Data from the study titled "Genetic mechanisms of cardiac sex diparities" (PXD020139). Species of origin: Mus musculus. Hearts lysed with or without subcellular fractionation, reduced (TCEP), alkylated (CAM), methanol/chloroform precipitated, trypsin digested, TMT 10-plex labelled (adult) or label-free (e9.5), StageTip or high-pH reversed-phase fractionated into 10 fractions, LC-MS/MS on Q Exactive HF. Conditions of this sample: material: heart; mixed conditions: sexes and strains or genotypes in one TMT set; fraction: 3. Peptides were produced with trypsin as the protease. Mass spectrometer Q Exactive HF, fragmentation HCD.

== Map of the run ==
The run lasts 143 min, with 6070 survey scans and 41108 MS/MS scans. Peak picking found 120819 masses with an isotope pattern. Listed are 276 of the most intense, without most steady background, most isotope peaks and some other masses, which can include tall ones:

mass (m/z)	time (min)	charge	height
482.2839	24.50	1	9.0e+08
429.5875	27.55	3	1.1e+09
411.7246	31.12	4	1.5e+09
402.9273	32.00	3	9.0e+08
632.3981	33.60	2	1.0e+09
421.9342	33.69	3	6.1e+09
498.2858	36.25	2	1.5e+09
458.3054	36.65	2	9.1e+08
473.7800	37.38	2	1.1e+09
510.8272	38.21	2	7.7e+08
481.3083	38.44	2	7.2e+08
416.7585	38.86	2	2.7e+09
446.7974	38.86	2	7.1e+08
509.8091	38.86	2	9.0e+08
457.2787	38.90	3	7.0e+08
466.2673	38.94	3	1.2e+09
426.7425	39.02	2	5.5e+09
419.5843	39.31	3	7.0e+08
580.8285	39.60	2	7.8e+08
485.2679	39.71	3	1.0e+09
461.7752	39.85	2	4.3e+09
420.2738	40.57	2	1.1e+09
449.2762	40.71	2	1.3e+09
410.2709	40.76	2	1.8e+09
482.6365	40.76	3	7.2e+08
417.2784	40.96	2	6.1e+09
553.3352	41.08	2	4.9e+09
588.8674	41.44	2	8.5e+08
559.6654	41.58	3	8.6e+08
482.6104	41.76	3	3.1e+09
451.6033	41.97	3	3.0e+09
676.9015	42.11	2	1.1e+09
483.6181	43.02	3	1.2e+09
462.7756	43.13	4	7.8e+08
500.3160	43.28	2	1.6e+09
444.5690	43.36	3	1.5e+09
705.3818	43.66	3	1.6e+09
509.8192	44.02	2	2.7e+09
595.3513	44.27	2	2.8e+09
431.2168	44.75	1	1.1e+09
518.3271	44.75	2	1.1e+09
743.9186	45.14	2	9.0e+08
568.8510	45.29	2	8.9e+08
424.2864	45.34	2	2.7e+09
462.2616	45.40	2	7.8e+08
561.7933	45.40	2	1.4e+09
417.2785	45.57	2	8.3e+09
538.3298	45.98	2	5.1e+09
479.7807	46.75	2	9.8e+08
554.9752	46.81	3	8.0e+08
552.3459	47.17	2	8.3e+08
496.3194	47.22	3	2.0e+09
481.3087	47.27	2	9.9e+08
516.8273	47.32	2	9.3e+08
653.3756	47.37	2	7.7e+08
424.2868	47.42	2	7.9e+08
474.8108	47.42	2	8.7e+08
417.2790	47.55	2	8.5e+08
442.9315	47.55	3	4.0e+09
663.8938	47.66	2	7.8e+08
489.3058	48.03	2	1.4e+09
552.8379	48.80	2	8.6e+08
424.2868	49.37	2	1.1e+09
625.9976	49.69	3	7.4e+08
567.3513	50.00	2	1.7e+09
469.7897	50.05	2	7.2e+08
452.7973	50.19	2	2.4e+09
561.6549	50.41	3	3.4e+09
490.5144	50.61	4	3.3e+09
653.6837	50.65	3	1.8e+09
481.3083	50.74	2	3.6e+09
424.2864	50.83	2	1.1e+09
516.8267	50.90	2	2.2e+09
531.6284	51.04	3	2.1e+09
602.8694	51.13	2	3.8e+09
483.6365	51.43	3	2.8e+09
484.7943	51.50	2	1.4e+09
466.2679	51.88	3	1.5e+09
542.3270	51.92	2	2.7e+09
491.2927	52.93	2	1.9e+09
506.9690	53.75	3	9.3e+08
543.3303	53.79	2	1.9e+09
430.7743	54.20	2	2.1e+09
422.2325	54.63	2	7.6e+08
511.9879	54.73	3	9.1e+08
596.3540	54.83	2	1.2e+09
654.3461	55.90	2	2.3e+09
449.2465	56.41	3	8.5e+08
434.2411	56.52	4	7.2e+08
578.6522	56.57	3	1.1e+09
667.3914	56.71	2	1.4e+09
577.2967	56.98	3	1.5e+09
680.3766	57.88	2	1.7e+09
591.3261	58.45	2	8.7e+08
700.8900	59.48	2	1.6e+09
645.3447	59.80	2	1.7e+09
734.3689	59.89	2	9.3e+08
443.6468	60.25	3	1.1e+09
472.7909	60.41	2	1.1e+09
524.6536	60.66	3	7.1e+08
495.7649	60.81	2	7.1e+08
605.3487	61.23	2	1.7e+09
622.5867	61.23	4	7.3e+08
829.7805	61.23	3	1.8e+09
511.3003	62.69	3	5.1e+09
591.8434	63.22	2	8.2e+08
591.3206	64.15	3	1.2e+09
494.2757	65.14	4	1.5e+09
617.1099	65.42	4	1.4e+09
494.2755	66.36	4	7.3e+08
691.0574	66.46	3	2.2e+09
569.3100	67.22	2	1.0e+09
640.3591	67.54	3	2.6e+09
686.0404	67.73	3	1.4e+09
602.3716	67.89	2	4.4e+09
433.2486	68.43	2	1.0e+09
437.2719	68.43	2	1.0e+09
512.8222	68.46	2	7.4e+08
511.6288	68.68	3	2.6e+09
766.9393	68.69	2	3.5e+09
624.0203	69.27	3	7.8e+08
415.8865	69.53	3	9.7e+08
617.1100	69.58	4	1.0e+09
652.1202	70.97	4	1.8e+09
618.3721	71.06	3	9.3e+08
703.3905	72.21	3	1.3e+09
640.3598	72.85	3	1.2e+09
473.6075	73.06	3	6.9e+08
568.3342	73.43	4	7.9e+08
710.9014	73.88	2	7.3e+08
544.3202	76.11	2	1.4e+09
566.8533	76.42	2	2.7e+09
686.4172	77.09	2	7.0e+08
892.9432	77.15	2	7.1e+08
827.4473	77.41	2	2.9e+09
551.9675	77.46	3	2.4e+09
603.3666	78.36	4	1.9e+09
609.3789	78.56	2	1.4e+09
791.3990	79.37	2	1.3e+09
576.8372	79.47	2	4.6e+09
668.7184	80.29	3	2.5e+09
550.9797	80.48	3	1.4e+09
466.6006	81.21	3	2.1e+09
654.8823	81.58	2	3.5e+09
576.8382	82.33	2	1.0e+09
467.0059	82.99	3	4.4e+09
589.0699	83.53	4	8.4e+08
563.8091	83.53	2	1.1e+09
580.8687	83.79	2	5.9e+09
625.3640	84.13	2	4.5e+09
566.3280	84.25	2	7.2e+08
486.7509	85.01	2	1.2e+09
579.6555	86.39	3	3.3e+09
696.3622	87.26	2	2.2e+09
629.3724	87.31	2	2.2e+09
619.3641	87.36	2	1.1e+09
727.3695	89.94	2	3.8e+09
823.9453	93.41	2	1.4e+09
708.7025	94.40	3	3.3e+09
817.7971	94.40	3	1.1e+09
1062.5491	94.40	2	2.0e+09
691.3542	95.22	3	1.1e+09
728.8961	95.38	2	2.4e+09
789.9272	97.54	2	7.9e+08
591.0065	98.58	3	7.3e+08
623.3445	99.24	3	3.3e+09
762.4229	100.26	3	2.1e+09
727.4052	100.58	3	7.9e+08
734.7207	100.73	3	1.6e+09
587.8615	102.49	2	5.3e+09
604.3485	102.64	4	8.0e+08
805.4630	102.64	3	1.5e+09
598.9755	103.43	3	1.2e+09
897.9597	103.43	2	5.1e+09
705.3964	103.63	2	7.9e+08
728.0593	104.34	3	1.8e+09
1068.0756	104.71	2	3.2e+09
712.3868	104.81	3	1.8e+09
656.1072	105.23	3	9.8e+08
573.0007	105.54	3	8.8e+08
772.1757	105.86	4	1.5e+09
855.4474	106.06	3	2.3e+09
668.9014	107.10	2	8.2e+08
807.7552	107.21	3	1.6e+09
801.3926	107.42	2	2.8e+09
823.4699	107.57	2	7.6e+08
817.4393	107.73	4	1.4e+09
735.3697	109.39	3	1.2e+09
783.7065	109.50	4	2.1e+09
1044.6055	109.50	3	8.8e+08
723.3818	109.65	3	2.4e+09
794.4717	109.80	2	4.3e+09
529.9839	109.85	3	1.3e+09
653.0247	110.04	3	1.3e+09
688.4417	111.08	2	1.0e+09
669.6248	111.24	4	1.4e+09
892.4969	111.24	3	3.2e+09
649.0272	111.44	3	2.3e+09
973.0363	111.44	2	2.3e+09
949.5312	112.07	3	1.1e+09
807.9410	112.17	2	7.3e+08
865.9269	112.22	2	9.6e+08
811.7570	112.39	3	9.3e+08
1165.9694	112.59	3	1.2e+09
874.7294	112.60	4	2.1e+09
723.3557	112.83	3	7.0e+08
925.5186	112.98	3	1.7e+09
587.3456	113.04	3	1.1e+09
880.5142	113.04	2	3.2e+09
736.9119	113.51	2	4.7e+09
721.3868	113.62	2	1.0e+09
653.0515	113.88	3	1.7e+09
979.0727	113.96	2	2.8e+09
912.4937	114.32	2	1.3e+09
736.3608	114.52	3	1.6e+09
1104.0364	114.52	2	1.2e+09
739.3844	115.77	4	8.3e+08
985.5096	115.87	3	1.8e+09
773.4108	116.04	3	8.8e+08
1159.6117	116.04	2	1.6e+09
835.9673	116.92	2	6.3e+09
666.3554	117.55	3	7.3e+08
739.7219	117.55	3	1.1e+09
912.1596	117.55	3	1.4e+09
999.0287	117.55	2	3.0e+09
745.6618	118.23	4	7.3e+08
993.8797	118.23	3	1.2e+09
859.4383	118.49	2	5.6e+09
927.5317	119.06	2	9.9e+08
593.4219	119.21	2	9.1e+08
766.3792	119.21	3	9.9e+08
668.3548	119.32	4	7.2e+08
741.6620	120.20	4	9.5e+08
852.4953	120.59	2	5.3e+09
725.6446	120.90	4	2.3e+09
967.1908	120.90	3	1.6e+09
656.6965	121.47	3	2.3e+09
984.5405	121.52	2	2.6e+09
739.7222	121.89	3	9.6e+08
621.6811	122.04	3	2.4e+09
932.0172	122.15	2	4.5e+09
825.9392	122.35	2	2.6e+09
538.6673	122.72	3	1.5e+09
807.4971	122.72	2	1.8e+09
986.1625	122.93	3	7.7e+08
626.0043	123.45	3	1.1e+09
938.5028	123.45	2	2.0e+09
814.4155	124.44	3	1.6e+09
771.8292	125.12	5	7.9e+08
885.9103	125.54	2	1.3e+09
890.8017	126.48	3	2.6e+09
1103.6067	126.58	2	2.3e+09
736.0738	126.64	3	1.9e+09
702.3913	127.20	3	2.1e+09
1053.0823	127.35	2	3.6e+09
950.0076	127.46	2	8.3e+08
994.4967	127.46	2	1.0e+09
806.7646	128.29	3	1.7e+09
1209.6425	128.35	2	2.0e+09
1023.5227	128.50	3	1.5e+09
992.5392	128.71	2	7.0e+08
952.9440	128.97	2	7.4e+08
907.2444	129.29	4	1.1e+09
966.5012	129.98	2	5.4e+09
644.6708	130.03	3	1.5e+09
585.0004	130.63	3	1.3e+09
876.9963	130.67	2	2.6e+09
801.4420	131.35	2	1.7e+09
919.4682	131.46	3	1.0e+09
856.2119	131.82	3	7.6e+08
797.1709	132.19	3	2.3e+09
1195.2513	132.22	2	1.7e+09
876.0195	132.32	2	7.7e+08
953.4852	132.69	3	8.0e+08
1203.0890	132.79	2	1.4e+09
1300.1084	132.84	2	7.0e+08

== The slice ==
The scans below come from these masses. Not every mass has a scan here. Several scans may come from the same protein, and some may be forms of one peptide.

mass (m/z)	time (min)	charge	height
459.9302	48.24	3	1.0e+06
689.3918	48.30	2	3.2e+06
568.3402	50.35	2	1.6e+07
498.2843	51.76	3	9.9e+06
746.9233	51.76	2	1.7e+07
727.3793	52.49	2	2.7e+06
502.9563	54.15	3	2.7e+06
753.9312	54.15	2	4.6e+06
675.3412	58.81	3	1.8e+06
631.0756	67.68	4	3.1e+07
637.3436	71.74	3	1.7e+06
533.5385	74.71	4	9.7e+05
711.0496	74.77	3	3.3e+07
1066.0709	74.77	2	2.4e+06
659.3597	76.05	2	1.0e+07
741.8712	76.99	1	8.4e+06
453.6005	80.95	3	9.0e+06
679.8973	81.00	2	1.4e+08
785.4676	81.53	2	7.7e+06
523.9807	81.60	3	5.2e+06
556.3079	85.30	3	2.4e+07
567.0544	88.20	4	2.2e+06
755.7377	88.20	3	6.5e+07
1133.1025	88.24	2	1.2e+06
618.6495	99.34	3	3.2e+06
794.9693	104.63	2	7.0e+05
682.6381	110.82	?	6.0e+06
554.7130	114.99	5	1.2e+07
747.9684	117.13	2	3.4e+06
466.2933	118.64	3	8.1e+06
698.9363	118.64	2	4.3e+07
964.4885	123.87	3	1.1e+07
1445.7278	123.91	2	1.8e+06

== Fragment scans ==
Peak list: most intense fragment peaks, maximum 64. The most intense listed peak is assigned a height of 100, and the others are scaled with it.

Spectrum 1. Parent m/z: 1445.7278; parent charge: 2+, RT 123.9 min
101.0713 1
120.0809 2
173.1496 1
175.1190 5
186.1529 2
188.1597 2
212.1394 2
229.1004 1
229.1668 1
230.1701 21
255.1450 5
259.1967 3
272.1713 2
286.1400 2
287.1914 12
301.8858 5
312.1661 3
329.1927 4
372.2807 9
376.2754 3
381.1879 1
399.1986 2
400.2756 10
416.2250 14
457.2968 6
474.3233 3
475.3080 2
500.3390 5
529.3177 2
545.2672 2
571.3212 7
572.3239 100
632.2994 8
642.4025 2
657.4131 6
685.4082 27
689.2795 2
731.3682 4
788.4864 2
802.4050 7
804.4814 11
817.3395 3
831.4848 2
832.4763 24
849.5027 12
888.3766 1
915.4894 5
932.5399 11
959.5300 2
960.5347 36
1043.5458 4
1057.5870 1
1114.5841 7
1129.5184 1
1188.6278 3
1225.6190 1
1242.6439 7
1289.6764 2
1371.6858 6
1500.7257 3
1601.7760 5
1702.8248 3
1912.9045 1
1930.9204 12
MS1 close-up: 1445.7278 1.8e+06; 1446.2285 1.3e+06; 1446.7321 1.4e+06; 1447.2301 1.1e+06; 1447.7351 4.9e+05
Sequences that fit:
* [TMT6plex]-GLGDIFQPMTTEEQAQLAVSESGPR (very high, 99%)
From: Perilipin-4 (Plin4, O88492)
Annotated peaks: immonium Q (101.07); immonium F (120.08); y1 (175.12); internal PM (229.10); cleaved tag (230.17); y2-NH3 (255.15); a1 (259.20); y2 (272.17); internal LGD (286.14); b1 (287.19); y3-NH3 (312.17); y3 (329.19); a2 (372.28); y4-NH3 (399.20); b2 (400.28); y4 (416.23); b3 (457.30); y5 (545.27); b4 (572.32); y6 (632.30); a5 (657.41); b5 (685.41); internal PMTTEE (689.28); y7 (731.37); y8 (802.41); a6 (804.48); b6 (832.48); y9 (915.49); a7 (932.54); b7 (960.53); y10 (1043.55); b8 (1057.59); y11 (1114.58); b9 (1188.63); y12-NH3 (1225.62); y12 (1242.64); b10 (1289.68); y13 (1371.69); y14 (1500.73); y15 (1601.78); y16 (1702.82); y18-H2O (1912.90); y18 (1930.92)

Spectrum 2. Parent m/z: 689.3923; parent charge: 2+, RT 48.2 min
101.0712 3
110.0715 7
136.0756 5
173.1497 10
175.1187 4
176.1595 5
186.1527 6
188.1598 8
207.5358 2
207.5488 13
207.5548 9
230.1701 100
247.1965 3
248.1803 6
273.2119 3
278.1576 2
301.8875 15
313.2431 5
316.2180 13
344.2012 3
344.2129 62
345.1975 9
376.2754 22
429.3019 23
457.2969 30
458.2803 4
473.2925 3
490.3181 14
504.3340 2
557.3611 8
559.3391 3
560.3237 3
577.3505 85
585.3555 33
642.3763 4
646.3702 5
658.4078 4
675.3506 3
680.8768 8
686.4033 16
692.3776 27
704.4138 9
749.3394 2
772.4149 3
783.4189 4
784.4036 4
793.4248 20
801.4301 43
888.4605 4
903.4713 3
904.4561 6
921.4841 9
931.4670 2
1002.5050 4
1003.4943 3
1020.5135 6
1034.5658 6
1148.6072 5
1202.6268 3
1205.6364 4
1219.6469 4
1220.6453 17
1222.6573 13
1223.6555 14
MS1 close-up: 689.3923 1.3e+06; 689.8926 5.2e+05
Sequences that fit:
* [TMT6plex]-NIQTN[Deamidated]SNK[TMT6plex] (very high, 99%)
From: Plakophilin-2 (Pkp2, Q9CQ73)
Annotated peaks: immonium Q (101.07); cleaved tag (230.17); a1 (316.22); b1 (344.21); y1 (376.28); a2 (429.30); b2 (457.30); y2-NH3 (473.29); y2 (490.32); a3 (557.36); y3-H2O (559.34); y3-NH3 (560.32); y3 (577.35); b3 (585.36); a4 (658.41); y4-NH3 (675.35); precursor-NH3 2+ (680.88); b4 (686.40); y4 (692.38); b5-H2O (783.42); b5-NH3 (784.40); y5 (793.42); b5 (801.43); b6 (888.46); y6-H2O (903.47); y6-NH3 (904.46); y6 (921.48); b7 (1002.51); y7 (1034.57)

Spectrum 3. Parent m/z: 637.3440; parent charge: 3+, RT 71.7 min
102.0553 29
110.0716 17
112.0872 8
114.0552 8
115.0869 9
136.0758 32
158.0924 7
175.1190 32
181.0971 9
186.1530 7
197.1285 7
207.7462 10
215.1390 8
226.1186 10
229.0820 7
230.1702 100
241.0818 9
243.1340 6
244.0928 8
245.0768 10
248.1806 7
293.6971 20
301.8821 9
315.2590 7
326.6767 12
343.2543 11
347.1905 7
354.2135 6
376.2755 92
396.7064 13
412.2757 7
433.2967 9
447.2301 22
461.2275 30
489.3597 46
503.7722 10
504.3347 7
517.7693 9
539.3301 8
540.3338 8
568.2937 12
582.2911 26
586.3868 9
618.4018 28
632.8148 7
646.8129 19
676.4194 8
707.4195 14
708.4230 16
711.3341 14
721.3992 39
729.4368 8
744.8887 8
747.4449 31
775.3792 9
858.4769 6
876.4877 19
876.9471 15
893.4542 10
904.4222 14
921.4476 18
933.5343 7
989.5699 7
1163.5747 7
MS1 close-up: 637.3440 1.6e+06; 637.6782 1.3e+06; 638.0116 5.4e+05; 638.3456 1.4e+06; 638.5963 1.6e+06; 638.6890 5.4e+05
Sequences that fit:
* [TMT6plex]-STNPYGEWQEIK[TMT6plex] (very low, 35%)
From: WW domain-binding protein 4 (Wbp4, Q61048), if the peptide is right
Annotated peaks: immonium E (102.06); immonium Y (136.08); cleaved tag (230.17); y1 (376.28); y2 (489.36); y3 (618.40); y8-NH3 2+ (632.81); y4-NH3 (729.44); b5-NH3 (775.38)

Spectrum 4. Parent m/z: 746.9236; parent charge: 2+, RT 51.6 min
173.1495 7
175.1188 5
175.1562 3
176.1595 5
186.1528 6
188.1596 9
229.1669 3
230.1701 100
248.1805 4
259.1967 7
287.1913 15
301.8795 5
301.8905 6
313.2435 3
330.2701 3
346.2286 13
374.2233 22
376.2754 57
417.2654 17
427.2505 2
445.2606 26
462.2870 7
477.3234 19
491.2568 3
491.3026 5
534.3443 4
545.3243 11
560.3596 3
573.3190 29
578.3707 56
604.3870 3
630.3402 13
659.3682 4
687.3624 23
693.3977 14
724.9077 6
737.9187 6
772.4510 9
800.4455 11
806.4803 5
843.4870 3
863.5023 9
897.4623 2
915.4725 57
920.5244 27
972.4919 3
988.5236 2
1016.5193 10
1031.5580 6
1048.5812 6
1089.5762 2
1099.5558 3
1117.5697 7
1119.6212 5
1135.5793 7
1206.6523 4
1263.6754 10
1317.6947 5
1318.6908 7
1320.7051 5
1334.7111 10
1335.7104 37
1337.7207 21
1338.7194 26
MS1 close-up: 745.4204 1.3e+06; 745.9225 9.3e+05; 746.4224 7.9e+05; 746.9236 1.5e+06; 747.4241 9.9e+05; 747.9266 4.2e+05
Sequences that fit:
* [TMT6plex]-GSAQGGLDTTK[TMT6plex] (very high, 99%)
From: Perilipin-4 (Plin4, O88492)
Annotated peaks: cleaved tag (230.17); a1 (259.20); b1 (287.19); a2 (346.23); b2 (374.22); y1 (376.28); a3 (417.27); b3-H2O (427.25); b3 (445.26); y2 (477.32); a4 (545.32); y3-H2O (560.36); b4 (573.32); y3 (578.37); b5 (630.34); a6 (659.37); b6 (687.36); y4 (693.40); precursor-H2O 2+ (737.92); a7 (772.45); b7 (800.45); y5 (806.48); y6 (863.50); b8-H2O (897.46); b8 (915.47); y7 (920.52); a9 (988.52); b9 (1016.52); y8-NH3 (1031.56); y8 (1048.58); a10 (1089.58); b10-H2O (1099.56); b10 (1117.57); y9 (1119.62); y10 (1206.65)

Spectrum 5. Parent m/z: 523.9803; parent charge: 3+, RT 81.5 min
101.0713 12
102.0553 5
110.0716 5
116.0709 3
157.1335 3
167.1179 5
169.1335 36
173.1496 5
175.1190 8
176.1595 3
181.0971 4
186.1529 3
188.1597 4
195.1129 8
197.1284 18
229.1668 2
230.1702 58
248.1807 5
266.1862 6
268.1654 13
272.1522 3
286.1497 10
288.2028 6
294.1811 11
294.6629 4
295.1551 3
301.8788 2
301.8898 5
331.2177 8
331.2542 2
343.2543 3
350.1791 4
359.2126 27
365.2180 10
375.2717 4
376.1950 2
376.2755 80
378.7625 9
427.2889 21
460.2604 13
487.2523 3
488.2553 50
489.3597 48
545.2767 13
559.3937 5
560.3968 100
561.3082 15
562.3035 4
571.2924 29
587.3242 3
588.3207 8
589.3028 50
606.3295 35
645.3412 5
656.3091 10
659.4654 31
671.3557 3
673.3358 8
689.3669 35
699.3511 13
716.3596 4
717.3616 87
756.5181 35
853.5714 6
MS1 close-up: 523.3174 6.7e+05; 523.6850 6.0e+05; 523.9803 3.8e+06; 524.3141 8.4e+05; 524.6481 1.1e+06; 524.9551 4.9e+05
Sequences that fit:
* [TMT6plex]-EETQPPVALK[TMT6plex] (very high, 99%)
From: SERPINE1 mRNA-binding protein 1 (Serbp1, Q9CY58)
Annotated peaks: immonium Q (101.07); immonium E (102.06); internal PP-CO (167.12); internal PV-CO (169.13); internal PP (195.11); internal PV (197.13); cleaved tag (230.17); internal PVA (268.17); internal PPV (294.18); a1 (331.22); b1 (359.21); internal PPVA (365.22); y1 (376.28); y5 2+ (378.76); y6 2+ (427.29); a2 (460.26); b2 (488.26); y2 (489.36); y3 (560.40); a3 (561.31); b3-H2O (571.29); b3 (589.30); y4 (659.47); a4 (689.37); b4-H2O (699.35); b4 (717.36); y5 (756.52); y6 (853.57)

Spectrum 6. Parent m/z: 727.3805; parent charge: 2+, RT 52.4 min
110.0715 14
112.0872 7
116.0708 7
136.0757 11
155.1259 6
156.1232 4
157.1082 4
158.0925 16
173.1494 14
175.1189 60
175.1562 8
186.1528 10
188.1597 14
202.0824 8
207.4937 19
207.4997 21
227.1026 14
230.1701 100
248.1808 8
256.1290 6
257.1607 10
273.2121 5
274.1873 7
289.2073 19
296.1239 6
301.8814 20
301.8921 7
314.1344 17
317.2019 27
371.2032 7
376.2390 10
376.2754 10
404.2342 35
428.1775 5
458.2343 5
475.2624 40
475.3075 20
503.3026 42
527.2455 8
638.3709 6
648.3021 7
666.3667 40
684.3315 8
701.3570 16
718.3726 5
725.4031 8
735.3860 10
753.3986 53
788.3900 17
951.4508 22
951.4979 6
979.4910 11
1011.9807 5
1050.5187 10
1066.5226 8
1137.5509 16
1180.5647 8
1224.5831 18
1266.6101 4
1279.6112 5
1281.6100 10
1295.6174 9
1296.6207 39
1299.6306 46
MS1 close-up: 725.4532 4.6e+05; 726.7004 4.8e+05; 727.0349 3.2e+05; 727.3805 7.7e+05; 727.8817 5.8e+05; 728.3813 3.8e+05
Sequences that fit:
* [TMT6plex]-SSVYSPESNVR (very high, 99%)
From: Inositol hexakisphosphate and diphosphoinositol-pentakisphosphate kinase 2 (Ppip5k2, Q6ZQB6)
Annotated peaks: immonium R-NH3 (112.09); immonium Y (136.08); y1-H2O (157.11); y1-NH3 (158.09); y1 (175.12); internal SN (202.08); internal PE (227.10); cleaved tag (230.17); y2-NH3 (257.16); y2 (274.19); a1 (289.21); internal SPE-H2O (296.12); internal SPE (314.13); b1 (317.20); y3-NH3 (371.20); a2 (376.24); b2 (404.23); internal PESN (428.18); y4-NH3 (458.23); y4 (475.26); a3 (475.31); b3 (503.30); internal PESNV (527.25); a4 (638.37); b4 (666.37); y6-NH3 (684.33); y6 (701.36); precursor-H2O 2+ (718.37); a5 (725.40); b5-H2O (735.39); b5 (753.40); y7 (788.39); y8 (951.45); a7 (951.50); b7 (979.49); y9 (1050.52); b8 (1066.52); y10 (1137.55); b9 (1180.56)

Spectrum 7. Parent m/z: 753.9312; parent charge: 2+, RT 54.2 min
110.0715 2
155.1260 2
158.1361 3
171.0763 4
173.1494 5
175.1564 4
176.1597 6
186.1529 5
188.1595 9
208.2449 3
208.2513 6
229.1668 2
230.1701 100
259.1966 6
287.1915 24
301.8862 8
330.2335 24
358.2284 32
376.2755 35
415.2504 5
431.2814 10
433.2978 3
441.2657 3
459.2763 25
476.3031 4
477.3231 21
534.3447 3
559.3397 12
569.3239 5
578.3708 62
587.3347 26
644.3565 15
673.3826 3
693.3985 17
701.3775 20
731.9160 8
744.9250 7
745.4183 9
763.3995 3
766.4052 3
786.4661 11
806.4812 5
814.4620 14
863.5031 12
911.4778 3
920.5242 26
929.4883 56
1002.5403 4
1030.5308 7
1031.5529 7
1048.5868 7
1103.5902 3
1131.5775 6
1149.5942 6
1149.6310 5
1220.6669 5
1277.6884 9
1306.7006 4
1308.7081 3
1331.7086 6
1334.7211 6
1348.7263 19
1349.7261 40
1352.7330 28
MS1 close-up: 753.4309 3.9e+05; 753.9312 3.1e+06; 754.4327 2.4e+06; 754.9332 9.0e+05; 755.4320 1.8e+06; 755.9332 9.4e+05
Sequences that fit:
* [TMT6plex]-GATQGGLDTTK[TMT6plex] (very high, 99%)
From: Perilipin-4 (Plin4, O88492)
Annotated peaks: cleaved tag (230.17); a1 (259.20); b1 (287.19); a2 (330.23); b2 (358.23); y1 (376.28); a3 (431.28); b3-H2O (441.27); b3 (459.28); y2 (477.32); a4 (559.34); b4-H2O (569.32); y3 (578.37); b4 (587.33); b5 (644.36); a6 (673.38); y4 (693.40); b6 (701.38); precursor-H2O 2+ (744.93); precursor-NH3 2+ (745.42); a7 (786.47); y5 (806.48); b7 (814.46); y6 (863.50); b8-H2O (911.48); y7 (920.52); b8 (929.49); a9 (1002.54); b9 (1030.53); y8-NH3 (1031.55); y8 (1048.59); a10 (1103.59); b10 (1131.58); y9 (1149.63); y10 (1220.67)

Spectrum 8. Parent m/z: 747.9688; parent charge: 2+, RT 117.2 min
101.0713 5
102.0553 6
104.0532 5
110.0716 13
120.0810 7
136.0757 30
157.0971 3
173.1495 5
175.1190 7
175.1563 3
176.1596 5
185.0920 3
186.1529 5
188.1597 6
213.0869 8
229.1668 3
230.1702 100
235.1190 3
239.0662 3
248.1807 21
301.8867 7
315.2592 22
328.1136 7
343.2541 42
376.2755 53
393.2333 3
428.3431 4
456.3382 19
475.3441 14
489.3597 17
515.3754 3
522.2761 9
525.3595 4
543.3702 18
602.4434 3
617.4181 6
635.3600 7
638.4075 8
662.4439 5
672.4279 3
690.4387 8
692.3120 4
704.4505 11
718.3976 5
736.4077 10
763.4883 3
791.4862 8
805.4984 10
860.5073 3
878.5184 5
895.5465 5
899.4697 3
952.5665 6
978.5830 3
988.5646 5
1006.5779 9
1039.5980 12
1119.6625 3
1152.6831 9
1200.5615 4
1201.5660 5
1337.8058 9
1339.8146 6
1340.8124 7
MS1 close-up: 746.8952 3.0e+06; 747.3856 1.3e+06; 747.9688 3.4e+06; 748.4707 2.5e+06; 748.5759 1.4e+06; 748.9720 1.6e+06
Sequences that fit:
* [TMT6plex]-LLSFTSQLK[TMT6plex] (very high, 99%)
From: Solute carrier family 12 member 7 (Slc12a7, Q9WVL3)
Annotated peaks: immonium Q (101.07); immonium F (120.08); cleaved tag (230.17); a1 (315.26); b1 (343.25); y1 (376.28); a2 (428.34); b2 (456.34); y2 (489.36); a3 (515.38); b3-H2O (525.36); b3 (543.37); y3 (617.42); a4 (662.44); b4-H2O (672.43); b4 (690.44); y4 (704.45); a5 (763.49); b5 (791.49); y5 (805.50); b6-H2O (860.51); b6 (878.52); y6 (952.57); a7 (978.58); b7-H2O (988.56); b7 (1006.58); y7 (1039.60); b8 (1119.66); y8 (1152.68)

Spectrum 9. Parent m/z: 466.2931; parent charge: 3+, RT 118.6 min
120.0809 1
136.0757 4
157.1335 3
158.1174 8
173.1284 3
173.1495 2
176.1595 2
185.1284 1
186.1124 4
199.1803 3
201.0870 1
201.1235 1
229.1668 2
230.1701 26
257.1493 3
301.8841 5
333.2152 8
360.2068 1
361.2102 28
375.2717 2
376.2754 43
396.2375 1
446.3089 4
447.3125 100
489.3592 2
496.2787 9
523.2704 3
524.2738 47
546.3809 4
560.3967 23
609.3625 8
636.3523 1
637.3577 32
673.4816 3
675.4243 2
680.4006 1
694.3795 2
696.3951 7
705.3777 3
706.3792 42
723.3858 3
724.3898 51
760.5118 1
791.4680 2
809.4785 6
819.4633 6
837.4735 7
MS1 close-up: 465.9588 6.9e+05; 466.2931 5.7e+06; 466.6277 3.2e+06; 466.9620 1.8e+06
Sequences that fit:
* [TMT6plex]-MYLSLIAK[TMT6plex] (very high, 99%)
From: Plakophilin-2 (Pkp2, Q9CQ73)
Annotated peaks: immonium Y (136.08); internal IA-CO (157.13); internal LS-CO (173.13); internal IA (185.13); internal LS (201.12); cleaved tag (230.17); a1 (333.22); b1 (361.21); y1 (376.28); y2 (447.31); a2 (496.28); b2 (524.27); y3 (560.40); a3 (609.36); b3 (637.36); y4 (673.48); a4 (696.40); b4-H2O (706.38); b4 (724.39); y5 (760.51); a5 (809.48); b5-H2O (819.46); b5 (837.47)

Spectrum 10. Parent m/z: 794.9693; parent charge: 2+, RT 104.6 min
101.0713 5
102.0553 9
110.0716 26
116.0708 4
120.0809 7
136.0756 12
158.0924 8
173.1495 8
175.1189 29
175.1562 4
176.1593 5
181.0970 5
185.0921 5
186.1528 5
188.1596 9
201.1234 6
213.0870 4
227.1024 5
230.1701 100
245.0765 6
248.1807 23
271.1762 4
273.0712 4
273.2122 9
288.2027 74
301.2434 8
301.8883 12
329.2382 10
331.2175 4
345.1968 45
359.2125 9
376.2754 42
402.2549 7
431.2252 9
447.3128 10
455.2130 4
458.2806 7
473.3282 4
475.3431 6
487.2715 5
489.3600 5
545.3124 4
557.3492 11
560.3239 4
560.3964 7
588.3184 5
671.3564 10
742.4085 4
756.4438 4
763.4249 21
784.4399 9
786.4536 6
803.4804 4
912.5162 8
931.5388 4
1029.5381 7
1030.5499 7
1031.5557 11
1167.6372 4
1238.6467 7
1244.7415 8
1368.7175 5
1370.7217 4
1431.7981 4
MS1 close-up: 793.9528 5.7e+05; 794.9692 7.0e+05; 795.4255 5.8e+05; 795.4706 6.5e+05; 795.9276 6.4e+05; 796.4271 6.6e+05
Sequences that fit:
* [TMT6plex]-N[Deamidated]LSLQNEIAK[TMT6plex] (very high, 99%)
From: Plakophilin-2 (Pkp2, Q9CQ73)
Annotated peaks: immonium Q (101.07); immonium E (102.06); cleaved tag (230.17); b1 (345.20); y1 (376.28); y2 (447.31); b2 (458.28); b3 (545.31); y3 (560.40); b5 (786.45); y5 (803.48); y6 (931.54); b7 (1029.54); b7 M+1 (1030.55); y9 (1244.74)

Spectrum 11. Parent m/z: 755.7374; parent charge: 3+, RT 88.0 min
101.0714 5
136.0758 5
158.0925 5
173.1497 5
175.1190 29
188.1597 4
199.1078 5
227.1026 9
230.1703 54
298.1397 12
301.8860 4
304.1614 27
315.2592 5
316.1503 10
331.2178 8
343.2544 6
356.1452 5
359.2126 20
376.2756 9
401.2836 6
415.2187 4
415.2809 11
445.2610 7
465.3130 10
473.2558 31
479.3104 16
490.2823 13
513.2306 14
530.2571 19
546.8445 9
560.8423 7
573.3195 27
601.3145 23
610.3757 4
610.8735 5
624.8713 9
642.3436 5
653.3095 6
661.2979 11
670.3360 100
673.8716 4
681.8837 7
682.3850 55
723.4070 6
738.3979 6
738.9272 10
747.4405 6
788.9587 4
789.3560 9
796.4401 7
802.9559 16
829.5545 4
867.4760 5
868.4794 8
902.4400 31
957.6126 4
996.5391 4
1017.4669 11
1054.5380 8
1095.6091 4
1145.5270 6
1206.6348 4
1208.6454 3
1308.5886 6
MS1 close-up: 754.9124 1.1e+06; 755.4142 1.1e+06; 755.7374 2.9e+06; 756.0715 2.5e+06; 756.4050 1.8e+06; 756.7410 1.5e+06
Sequences that fit:
* [TMT6plex]-LK[TMT6plex]EQYQDLQMPEER (very high, 99%)
From: Plakophilin-2 (Pkp2, Q9CQ73)
Annotated peaks: immonium Q (101.07); immonium Y (136.08); y1-NH3 (158.09); y1 (175.12); internal PE-CO (199.11); internal PE (227.10); cleaved tag (230.17); y2 (304.16); a1 (315.26); b1 (343.25); internal PEE (356.15); b3 2+ (415.28); b4 2+ (479.31); y4-NH3 (513.23); y4 (530.26); b5 2+ (560.84); b6 2+ (624.87); y5 (661.30); b7-NH3 2+ (673.87); b7 2+ (682.39); b8 2+ (738.93); y6 (789.36); b9 2+ (802.96); b3 (829.55); b10 2+ (868.48); y7 (902.44); b4 (957.61); y8 (1017.47); y9 (1145.53); y10 (1308.59)

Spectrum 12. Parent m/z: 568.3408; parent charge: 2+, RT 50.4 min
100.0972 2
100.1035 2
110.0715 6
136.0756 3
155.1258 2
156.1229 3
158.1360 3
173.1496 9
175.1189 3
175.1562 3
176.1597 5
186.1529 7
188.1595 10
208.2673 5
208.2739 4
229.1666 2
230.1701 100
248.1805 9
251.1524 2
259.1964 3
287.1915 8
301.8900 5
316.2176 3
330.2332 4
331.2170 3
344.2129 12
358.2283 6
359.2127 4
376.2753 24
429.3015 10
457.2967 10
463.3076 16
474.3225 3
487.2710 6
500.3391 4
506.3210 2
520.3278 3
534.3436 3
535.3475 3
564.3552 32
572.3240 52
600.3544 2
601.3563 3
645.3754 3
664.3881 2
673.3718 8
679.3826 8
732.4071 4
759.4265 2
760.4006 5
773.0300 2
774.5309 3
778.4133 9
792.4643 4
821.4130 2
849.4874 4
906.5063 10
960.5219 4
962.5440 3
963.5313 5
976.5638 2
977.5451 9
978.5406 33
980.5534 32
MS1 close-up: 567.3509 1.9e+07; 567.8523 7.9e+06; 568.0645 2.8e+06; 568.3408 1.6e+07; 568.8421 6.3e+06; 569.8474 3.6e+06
Sequences that fit:
* [TMT6plex]-GGLDTSK[TMT6plex] (very high, 99%)
From: Perilipin-4 (Plin4, O88492)
Annotated peaks: cleaved tag (230.17); a1 (259.20); b1 (287.19); a2 (316.22); b2 (344.21); y1 (376.28); a3 (429.30); b3 (457.30); y2 (463.31); y3 (564.36); b4 (572.32); a5 (645.38); b5 (673.37); y4 (679.38); a6 (732.41); b6 (760.40); y5 (792.46); y6 (849.49)

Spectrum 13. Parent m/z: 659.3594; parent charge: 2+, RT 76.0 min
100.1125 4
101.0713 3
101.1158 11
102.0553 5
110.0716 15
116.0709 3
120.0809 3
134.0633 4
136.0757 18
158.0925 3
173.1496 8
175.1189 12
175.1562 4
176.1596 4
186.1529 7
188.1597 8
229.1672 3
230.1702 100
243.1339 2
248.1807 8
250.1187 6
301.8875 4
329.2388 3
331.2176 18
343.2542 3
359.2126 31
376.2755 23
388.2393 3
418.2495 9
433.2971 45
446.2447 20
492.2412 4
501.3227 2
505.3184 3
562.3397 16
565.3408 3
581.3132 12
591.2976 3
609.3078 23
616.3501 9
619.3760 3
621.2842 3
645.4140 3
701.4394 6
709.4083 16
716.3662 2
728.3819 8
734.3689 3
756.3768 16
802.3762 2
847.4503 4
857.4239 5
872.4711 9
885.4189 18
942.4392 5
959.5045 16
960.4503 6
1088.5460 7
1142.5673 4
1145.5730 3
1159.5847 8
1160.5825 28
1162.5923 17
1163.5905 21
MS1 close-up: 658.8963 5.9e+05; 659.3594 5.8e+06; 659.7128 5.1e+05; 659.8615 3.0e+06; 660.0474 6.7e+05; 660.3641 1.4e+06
Sequences that fit:
* [TMT6plex]-ESYFEGK[TMT6plex] (very high, 99%)
From: Solute carrier family 12 member 7 (Slc12a7, Q9WVL3)
Annotated peaks: immonium E (102.06); immonium F (120.08); immonium Y (136.08); cleaved tag (230.17); a1 (331.22); b1 (359.21); y1 (376.28); a2 (418.25); y2 (433.30); b2 (446.24); y3 (562.34); a3 (581.31); b3-H2O (591.30); b3 (609.31); y4 (709.41); a4 (728.38); b4 (756.38); a5 (857.42); y5 (872.47); b5 (885.42); b6 (942.44); y6 (959.50)

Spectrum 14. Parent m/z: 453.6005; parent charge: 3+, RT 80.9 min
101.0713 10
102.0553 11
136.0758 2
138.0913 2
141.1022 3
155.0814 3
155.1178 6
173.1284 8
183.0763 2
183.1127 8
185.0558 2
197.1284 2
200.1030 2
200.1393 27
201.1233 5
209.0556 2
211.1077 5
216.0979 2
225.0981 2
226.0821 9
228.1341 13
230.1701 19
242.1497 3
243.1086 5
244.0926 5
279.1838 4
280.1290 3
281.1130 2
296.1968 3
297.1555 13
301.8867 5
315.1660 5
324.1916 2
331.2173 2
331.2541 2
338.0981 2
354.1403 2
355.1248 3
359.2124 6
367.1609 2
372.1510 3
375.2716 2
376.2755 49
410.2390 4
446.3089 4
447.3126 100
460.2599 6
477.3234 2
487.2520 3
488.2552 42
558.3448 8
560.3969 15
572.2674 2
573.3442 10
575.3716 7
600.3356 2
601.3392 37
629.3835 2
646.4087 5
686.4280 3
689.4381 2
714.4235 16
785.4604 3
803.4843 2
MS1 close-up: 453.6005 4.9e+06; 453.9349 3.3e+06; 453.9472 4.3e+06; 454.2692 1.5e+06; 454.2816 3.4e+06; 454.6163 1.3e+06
Against scan 10, this peptide measures about 230.14 Da lighter. The peaks in common include that scan's y1, y2, y3 and y5. Moved by the same mass: scan 10's b2 to 228.13, b3 to 315.17.
Sequences that fit:
* NLSLQNEIAK[TMT6plex] (very high, 99%)
From: Plakophilin-2 (Pkp2, Q9CQ73)
Annotated peaks: immonium Q (101.07); immonium E (102.06); internal LS-CO (173.13); internal LS-H2O (183.11); a2 (200.14); internal LS (201.12); b2-NH3 (211.11); internal NE-CO (216.10); internal NE-H2O (226.08); b2 (228.13); cleaved tag (230.17); internal LQ (242.15); internal QN (243.11); internal NE (244.09); b3-H2O (297.16); b3 (315.17); internal QNE-H2O (354.14); internal QNE (372.15); y1 (376.28); b4-H2O (410.24); y2 (447.31); y3 (560.40); y4 (689.44); y5 (803.48)

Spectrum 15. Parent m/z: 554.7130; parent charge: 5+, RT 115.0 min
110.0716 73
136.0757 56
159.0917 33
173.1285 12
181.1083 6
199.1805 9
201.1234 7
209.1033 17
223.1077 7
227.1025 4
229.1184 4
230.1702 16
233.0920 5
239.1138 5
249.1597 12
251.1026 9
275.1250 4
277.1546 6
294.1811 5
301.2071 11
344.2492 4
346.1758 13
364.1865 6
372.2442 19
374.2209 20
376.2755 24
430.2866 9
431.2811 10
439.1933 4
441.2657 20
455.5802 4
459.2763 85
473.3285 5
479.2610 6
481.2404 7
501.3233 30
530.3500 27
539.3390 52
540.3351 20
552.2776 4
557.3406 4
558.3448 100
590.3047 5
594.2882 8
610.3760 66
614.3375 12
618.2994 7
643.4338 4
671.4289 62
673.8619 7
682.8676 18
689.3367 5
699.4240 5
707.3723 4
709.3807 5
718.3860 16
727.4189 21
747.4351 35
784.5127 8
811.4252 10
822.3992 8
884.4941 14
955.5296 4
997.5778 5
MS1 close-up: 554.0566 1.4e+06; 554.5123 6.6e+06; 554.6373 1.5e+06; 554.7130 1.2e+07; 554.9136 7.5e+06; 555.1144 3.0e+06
Sequences that fit:
* [TMT6plex]-AASVLLYSLWAHTELHHAYK[TMT6plex] with an M+1 precursor (very high, 99%)
From: Plakophilin-2 (Pkp2, Q9CQ73)
Annotated peaks: immonium H (110.07); immonium Y (136.08); immonium W (159.09); internal SL-CO (173.13); internal AH-CO (181.11); internal SL (201.12); internal AH (209.10); internal YS-CO (223.11); cleaved tag (230.17); internal YS-H2O (233.09); internal HT (239.11); internal LY-CO (249.16); internal YS (251.10); internal HH (275.13); internal LY (277.15); b1 (301.21); a2 (344.25); internal LYS-H2O (346.18); internal LYS (364.19); b2 (372.24); y4 2+ (374.22); y1 (376.28); a3 (431.28); internal AHTE (439.19); b3-H2O (441.27); y9 3+ (455.58); b3 (459.28); y10 3+ (479.26); internal HTEL (481.24); a4 (530.35); y2 (539.34); b4-H2O (540.34); b4 (558.34); y3 (610.38); y8 2+ (614.34); a5 (643.43); b5 (671.43); y9-H2O 2+ (673.86); y9 2+ (682.87); y10-H2O 2+ (709.38); y10 2+ (718.39); y4 (747.44); b6 (784.51); y11 2+ (811.43); y5 (884.49); y6 (997.58)

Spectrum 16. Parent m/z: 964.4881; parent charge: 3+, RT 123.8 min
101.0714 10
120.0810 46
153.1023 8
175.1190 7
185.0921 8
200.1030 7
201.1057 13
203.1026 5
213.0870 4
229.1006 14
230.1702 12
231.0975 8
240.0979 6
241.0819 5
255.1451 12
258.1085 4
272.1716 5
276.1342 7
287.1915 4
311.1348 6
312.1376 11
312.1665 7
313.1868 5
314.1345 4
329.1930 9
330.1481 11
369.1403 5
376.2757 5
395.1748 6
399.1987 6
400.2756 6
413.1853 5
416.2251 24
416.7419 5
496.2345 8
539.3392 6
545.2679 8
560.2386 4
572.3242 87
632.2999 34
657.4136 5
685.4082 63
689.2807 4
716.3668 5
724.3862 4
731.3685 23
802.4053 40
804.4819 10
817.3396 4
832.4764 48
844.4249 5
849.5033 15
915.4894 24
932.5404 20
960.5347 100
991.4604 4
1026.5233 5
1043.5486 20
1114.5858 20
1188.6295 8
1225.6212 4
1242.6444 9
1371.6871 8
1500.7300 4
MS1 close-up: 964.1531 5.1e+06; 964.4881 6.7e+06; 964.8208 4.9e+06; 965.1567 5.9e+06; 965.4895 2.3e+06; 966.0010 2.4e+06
Sequences that fit:
* [TMT6plex]-GLGDIFQPMTTEEQAQLAVSESGPR with an M+1 precursor (very high, 99%)
From: Perilipin-4 (Plin4, O88492)
Annotated peaks: immonium Q (101.07); immonium F (120.08); y1 (175.12); internal TT-H2O (185.09); y4-NH3 2+ (200.10); internal PM-CO (201.11); internal TT (203.10); internal TE-H2O (213.09); internal PM (229.10); cleaved tag (230.17); internal TE (231.10); internal EQ-H2O (240.10); y2-NH3 (255.15); internal EQ (258.11); y2 (272.17); internal FQ (276.13); b1 (287.19); internal PMT-H2O (312.14); y3-NH3 (312.17); internal AQL (313.19); y3 (329.19); internal PMT (330.15); y4-NH3 (399.20); b2 (400.28); y4 (416.23); y5 (545.27); internal PMTTE (560.24); b4 (572.32); y6 (632.30); a5 (657.41); b5 (685.41); internal PMTTEE (689.28); y7 (731.37); y8 (802.41); a6 (804.48); b6 (832.48); y9 (915.49); a7 (932.54); b7 (960.53); y10-NH3 (1026.52); y10 (1043.55); y11 (1114.59); b9 (1188.63); y12-NH3 (1225.62); y12 (1242.64); y13 (1371.69); y14 (1500.73)

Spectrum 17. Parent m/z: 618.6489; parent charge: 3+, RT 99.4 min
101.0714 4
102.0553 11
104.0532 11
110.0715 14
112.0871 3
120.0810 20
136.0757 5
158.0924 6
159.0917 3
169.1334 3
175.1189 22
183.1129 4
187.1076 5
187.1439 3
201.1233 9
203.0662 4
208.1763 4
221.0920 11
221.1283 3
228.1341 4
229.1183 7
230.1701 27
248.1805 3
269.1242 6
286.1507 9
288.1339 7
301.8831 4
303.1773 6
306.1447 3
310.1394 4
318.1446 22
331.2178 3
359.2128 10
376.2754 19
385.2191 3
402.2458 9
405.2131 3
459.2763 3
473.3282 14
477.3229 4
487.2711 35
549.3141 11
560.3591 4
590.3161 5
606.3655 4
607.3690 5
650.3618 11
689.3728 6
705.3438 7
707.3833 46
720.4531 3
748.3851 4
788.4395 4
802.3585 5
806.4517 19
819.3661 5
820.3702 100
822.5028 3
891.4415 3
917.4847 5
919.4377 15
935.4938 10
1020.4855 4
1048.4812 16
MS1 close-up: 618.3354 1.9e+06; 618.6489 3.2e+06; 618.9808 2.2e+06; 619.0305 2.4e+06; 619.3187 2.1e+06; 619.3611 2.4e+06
Sequences that fit:
* [TMT6plex]-EQMSDVEVGTFVQR (very high, 99%)
From: Enoyl-CoA hydratase domain-containing protein 2, mitochondrial (Echdc2, Q3TLP5)
Annotated peaks: immonium Q (101.07); immonium E (102.06); immonium M (104.05); immonium R-NH3 (112.09); immonium F (120.08); y1-NH3 (158.09); y1 (175.12); internal VE-CO (201.12); internal SD (203.07); internal VQ (228.13); internal VE (229.12); cleaved tag (230.17); y2-NH3 (286.15); internal GTF-H2O (288.13); y2 (303.18); internal GTF (306.14); a1 (331.22); b1 (359.21); y3-NH3 (385.22); y3 (402.25); internal VGTF (405.21); a2 (459.28); b2 (487.27); y4 (549.31); a3 (590.32); y5 (650.36); y6-H2O (689.37); b4 (705.34); y6 (707.38); y7-H2O (788.44); b5-H2O (802.36); y7 (806.45); b5 (820.37); a6 (891.44); y8-H2O (917.48); b6 (919.44); y8 (935.49); a7 (1020.49); b7 (1048.48)

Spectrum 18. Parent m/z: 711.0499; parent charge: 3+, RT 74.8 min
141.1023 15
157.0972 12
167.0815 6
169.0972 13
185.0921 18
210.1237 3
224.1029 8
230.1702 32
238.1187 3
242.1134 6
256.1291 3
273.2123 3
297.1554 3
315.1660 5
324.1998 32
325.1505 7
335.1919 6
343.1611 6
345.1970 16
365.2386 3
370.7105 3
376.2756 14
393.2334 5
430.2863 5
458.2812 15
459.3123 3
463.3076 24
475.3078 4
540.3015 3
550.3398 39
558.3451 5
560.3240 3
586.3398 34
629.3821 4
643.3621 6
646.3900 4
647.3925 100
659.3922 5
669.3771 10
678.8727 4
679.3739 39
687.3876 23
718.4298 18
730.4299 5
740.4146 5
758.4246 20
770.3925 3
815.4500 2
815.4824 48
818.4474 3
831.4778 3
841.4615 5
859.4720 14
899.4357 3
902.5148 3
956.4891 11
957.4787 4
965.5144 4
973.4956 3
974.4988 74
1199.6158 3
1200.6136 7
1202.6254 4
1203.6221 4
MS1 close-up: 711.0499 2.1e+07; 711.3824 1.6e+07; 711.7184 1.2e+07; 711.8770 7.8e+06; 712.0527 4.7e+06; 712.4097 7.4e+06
Sequences that fit:
* [TMT6plex]-DLQTATDPSGTPAPSSK[TMT6plex] (very high, 99%)
From: Perilipin-4 (Plin4, O88492)
Annotated peaks: internal PA-CO (141.10); internal PS-CO (157.10); internal PS-H2O (167.08); internal PA (169.10); internal PS (185.09); internal PSG-H2O (224.10); cleaved tag (230.17); internal GTP-H2O (238.12); internal PSG (242.11); internal GTP (256.13); y4 2+ (324.20); internal PSGT (343.16); b1 (345.20); y1 (376.28); a2 (430.29); b2 (458.28); y2 (463.31); y3 (550.34); a3 (558.35); b3 (586.34); y4-H2O (629.38); y4 (647.39); a4 (659.39); b4-H2O (669.38); b4 (687.39); y5 (718.43); a5 (730.43); b5-H2O (740.41); b5 (758.42); y6 (815.48); a6 (831.48); b6-H2O (841.46); b6 (859.47); b7-H2O (956.49); b7-NH3 (957.48); b7 (974.50)

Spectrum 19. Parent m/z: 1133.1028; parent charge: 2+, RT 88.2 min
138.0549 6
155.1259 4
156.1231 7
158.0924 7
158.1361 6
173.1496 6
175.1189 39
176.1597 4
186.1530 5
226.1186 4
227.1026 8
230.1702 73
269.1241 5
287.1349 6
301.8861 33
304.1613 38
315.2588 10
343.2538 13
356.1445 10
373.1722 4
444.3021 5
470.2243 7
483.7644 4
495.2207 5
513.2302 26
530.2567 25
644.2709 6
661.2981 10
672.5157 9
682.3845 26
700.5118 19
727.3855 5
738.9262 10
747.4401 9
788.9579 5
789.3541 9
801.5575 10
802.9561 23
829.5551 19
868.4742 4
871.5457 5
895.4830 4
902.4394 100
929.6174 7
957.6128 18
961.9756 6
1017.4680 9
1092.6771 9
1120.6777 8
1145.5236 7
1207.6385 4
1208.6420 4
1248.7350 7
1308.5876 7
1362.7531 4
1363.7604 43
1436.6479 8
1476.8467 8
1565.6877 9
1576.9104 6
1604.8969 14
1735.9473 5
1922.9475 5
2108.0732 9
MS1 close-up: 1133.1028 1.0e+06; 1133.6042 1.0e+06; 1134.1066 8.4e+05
The same neutral mass as scan 11, at another charge and at about the same time. Recurring here: scan 11's y2, y4, y5, y6, y7, y8, y9 and y10.
Sequences that fit:
* [TMT6plex]-LK[TMT6plex]EQYQDLQMPEER (very high, 99%)
From: Plakophilin-2 (Pkp2, Q9CQ73)
Annotated peaks: y1-NH3 (158.09); y1 (175.12); internal PE (227.10); cleaved tag (230.17); y2-NH3 (287.13); y2 (304.16); a1 (315.26); b1 (343.25); internal PEE (356.14); y4-NH3 (513.23); y4 (530.26); y5-NH3 (644.27); y5 (661.30); a2 (672.52); b7 2+ (682.38); b2 (700.51); b8 2+ (738.93); y6 (789.35); a3 (801.56); b9 2+ (802.96); b3 (829.56); b10 2+ (868.47); y7 (902.44); a4 (929.62); b4 (957.61); y13 2+ (961.98); y8 (1017.47); a5 (1092.68); b5 (1120.68); y9 (1145.52); b6 (1248.74); y10 (1308.59); b7 (1363.76); y11 (1436.65); b8 (1476.85); y12 (1565.69); a9 (1576.91); b9 (1604.90); b10 (1735.95); y13 (1922.95)

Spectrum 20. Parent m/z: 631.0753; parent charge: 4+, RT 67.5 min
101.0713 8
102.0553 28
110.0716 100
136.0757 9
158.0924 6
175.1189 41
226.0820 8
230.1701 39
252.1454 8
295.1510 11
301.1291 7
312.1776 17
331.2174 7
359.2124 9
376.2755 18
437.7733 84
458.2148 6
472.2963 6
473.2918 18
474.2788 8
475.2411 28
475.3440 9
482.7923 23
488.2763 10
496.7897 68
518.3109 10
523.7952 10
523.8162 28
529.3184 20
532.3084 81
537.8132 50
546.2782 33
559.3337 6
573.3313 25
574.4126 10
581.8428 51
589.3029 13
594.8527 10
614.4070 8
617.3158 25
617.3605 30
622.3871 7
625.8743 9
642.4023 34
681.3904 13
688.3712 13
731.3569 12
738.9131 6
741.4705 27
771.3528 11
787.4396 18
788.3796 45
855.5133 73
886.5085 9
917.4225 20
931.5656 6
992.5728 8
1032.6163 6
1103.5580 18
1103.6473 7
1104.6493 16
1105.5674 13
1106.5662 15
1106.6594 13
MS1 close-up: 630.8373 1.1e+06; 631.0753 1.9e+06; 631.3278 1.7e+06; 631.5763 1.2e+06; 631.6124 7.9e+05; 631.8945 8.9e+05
Sequences that fit:
* [TMT6plex]-ELGLVNHAVAQNEEGNAAYHR (very high, 99%)
From: Enoyl-CoA hydratase domain-containing protein 2, mitochondrial (Echdc2, Q3TLP5)
Annotated peaks: immonium Q (101.07); immonium E (102.06); immonium H (110.07); immonium Y (136.08); y1-NH3 (158.09); y1 (175.12); cleaved tag (230.17); y2-NH3 (295.15); internal YH (301.13); y2 (312.18); a1 (331.22); b1 (359.21); y3-NH3 (458.21); b2 (472.30); y3 (475.24); b7-NH3 2+ (488.28); b7 2+ (496.79); b8-NH3 2+ (523.80); b3 (529.32); b8 2+ (532.31); y4 (546.28); b9-NH3 2+ (573.33); b9 2+ (581.84); a4 (614.41); y5 (617.32); b10 2+ (617.36); b4 (642.40); b11 2+ (681.39); y6 (731.36); b5 (741.47); y7-NH3 (771.35); y7 (788.38); b6 (855.51); y8 (917.42); b7 (992.57)

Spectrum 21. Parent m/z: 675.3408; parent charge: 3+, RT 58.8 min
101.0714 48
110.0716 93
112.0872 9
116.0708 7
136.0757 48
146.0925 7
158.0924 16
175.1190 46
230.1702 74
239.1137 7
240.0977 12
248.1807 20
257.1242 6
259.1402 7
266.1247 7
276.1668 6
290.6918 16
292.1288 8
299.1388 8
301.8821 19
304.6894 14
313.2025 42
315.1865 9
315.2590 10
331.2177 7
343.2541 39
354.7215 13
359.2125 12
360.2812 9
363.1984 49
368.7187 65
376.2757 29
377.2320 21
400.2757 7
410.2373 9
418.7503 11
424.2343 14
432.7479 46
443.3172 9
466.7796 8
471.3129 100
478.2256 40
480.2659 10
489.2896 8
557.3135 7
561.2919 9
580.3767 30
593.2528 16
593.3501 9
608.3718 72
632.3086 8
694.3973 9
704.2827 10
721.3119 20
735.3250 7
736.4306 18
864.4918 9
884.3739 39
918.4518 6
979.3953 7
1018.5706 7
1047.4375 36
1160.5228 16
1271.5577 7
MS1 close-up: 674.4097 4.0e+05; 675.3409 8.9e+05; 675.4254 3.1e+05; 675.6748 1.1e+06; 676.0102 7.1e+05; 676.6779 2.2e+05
Sequences that fit:
* [TMT6plex]-LQHQQLYYQDDSTR (very high, 99%)
From: Plakophilin-4 (Pkp4, Q68FH0)
Annotated peaks: immonium Q (101.07); immonium H (110.07); immonium R-NH3 (112.09); immonium Y (136.08); y1-NH3 (158.09); y1 (175.12); cleaved tag (230.17); internal QQ (257.12); y2-NH3 (259.14); internal QH (266.12); y2 (276.17); internal YQ (292.13); b3 2+ (304.69); a1 (315.26); b1 (343.25); y3 (363.20); b4 2+ (368.72); b5-NH3 2+ (424.23); b5 2+ (432.75); a2 (443.32); b2 (471.31); y4 (478.23); b6 2+ (489.29); a3 (580.38); y5 (593.25); b3 (608.37); y6-NH3 (704.28); y6 (721.31); b4 (736.43); b5 (864.49); y7 (884.37); y8 (1047.44); y9 (1160.52); y10-NH3 (1271.56)

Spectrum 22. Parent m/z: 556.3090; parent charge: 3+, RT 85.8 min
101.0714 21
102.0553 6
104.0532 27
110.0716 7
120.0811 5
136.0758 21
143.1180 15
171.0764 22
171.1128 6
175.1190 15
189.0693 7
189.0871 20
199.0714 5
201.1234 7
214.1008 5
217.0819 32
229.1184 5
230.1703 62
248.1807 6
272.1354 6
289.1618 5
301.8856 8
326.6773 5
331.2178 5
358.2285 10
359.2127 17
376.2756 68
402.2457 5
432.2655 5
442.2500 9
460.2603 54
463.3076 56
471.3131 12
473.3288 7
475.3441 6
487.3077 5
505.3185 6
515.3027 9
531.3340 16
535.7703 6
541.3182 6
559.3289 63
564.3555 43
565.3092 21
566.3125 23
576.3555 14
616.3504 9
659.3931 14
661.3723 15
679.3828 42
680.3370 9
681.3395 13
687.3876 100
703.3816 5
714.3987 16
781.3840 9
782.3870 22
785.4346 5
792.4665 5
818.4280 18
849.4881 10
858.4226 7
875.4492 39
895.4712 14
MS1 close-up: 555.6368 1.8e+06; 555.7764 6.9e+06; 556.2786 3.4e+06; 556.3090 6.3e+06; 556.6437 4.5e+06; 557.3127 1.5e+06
Sequences that fit:
* [TMT6plex]-ETVQMGLDTSK[TMT6plex] (very high, 99%)
From: Perilipin-4 (Plin4, O88492)
Annotated peaks: immonium Q (101.07); immonium E (102.06); immonium M (104.05); internal GL-CO (143.12); internal TS-H2O (171.08); internal GL (171.11); internal MG (189.07); internal TS (189.09); internal DT-H2O (199.07); internal TV (201.12); internal DT (217.08); internal LD (229.12); cleaved tag (230.17); a1 (331.22); b1 (359.21); y1 (376.28); a2 (432.27); b2-H2O (442.25); b2 (460.26); y2 (463.31); a3 (531.33); b3-H2O (541.32); b3 (559.33); y3 (564.36); a4 (659.39); y4-H2O (661.37); y4 (679.38); b4 (687.39); y5 (792.47); b5 (818.43); y6 (849.49); b6-NH3 (858.42); b6 (875.45)

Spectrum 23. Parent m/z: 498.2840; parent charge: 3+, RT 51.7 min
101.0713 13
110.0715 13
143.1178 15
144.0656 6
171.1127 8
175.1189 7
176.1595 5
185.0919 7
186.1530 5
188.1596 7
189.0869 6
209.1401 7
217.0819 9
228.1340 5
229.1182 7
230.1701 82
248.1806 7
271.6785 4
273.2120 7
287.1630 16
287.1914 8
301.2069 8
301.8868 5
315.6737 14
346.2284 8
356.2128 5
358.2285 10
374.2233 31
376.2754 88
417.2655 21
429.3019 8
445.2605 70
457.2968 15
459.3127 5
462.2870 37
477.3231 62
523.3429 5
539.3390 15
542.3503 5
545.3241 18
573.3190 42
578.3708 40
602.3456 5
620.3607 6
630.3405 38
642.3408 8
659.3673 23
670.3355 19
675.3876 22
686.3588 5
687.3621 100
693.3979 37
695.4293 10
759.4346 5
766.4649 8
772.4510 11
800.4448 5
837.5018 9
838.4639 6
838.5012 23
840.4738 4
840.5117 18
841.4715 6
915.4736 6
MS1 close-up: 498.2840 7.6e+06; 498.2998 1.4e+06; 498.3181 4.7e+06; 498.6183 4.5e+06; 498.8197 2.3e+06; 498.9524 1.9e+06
The same neutral mass as scan 4, at another charge and at about the same time. The peaks in common include scan 4's b5, b6, b7, b8, y1, y2, y3 and y4.
Sequences that fit:
* [TMT6plex]-GSAQGGLDTTK[TMT6plex] (very high, 99%)
From: Perilipin-4 (Plin4, O88492)
Annotated peaks: immonium Q (101.07); internal GL-CO (143.12); internal GL (171.11); internal DT-CO (189.09); internal DT (217.08); internal GGL (228.13); internal LD (229.12); cleaved tag (230.17); b1 (287.19); a2 (346.23); b2-H2O (356.21); b2 (374.22); y1 (376.28); a3 (417.27); b3 (445.26); y2-H2O (459.31); y2 (477.32); a4 (545.32); b4 (573.32); y3 (578.37); a5 (602.35); b5 (630.34); a6 (659.37); b6-NH3 (670.34); y4-H2O (675.39); b6 (687.36); y4 (693.40); a7 (772.45); b7 (800.44); b8 (915.47)

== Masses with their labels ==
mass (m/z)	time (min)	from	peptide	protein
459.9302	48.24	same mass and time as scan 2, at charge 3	[TMT6plex]-NIQTN[Deamidated]SNK[TMT6plex]	Pkp2
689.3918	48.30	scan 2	[TMT6plex]-NIQTN[Deamidated]SNK[TMT6plex]	Pkp2
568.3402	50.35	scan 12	[TMT6plex]-GGLDTSK[TMT6plex]	Plin4
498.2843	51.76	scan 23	[TMT6plex]-GSAQGGLDTTK[TMT6plex]	Plin4
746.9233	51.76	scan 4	[TMT6plex]-GSAQGGLDTTK[TMT6plex]	Plin4
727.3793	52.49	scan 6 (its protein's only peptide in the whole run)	[TMT6plex]-SSVYSPESNVR	Ppip5k2 (rests on one peptide)
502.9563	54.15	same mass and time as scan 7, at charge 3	[TMT6plex]-GATQGGLDTTK[TMT6plex]	Plin4
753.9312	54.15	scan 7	[TMT6plex]-GATQGGLDTTK[TMT6plex]	Plin4
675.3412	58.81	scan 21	[TMT6plex]-LQHQQLYYQDDSTR	Pkp4
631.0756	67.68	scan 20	[TMT6plex]-ELGLVNHAVAQNEEGNAAYHR	Echdc2
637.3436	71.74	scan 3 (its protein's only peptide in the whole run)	[TMT6plex]-STNPYGEWQEIK[TMT6plex] (only a guess)	Wbp4, if the peptide is right (rests on one peptide)
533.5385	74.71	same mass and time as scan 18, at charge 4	[TMT6plex]-DLQTATDPSGTPAPSSK[TMT6plex]	Plin4
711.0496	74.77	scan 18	[TMT6plex]-DLQTATDPSGTPAPSSK[TMT6plex]	Plin4
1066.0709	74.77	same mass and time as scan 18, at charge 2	[TMT6plex]-DLQTATDPSGTPAPSSK[TMT6plex]	Plin4
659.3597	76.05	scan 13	[TMT6plex]-ESYFEGK[TMT6plex]	Slc12a7
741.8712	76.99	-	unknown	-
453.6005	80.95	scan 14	NLSLQNEIAK[TMT6plex]	Pkp2
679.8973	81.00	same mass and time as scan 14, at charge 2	NLSLQNEIAK[TMT6plex]	Pkp2
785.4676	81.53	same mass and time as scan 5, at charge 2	[TMT6plex]-EETQPPVALK[TMT6plex]	Serbp1
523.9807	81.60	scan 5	[TMT6plex]-EETQPPVALK[TMT6plex]	Serbp1
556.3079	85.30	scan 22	[TMT6plex]-ETVQMGLDTSK[TMT6plex]	Plin4
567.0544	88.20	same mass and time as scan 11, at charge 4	[TMT6plex]-LK[TMT6plex]EQYQDLQMPEER	Pkp2
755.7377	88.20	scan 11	[TMT6plex]-LK[TMT6plex]EQYQDLQMPEER	Pkp2
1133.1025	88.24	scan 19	[TMT6plex]-LK[TMT6plex]EQYQDLQMPEER	Pkp2
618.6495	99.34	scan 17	[TMT6plex]-EQMSDVEVGTFVQR	Echdc2
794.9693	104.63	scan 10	[TMT6plex]-N[Deamidated]LSLQNEIAK[TMT6plex]	Pkp2
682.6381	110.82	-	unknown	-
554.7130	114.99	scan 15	[TMT6plex]-AASVLLYSLWAHTELHHAYK[TMT6plex] with an M+1 precursor	Pkp2
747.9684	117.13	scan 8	[TMT6plex]-LLSFTSQLK[TMT6plex]	Slc12a7
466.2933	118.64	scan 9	[TMT6plex]-MYLSLIAK[TMT6plex]	Pkp2
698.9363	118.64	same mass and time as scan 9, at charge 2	[TMT6plex]-MYLSLIAK[TMT6plex]	Pkp2
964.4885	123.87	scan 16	[TMT6plex]-GLGDIFQPMTTEEQAQLAVSESGPR with an M+1 precursor	Plin4
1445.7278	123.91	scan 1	[TMT6plex]-GLGDIFQPMTTEEQAQLAVSESGPR	Plin4

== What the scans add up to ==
- Scans 1, 4, 7, 12, 16, 18, 22 and 23: 6 peptides of Perilipin-4 (Plin4, O88492). These scans cover residues 47-63, 151-157, 741-751, 906-916, 972-982 and 1191-1215 of its 1403 residues.
- Scans 2, 9, 10, 11, 14, 15 and 19: 5 peptides of Plakophilin-2 (Pkp2, Q9CQ73). These scans cover residues 550-557, 569-582, 599-606, 673-682 and 753-772 of its 795 residues.
- Scans 8 and 13: 2 peptides of Solute carrier family 12 member 7 (Slc12a7, Q9WVL3). These scans cover residues 61-67 and 711-719 of its 1083 residues.
- Scans 17 and 20: 2 peptides of Enoyl-CoA hydratase domain-containing protein 2, mitochondrial (Echdc2, Q3TLP5). These scans cover residues 104-117 and 207-227 of its 296 residues.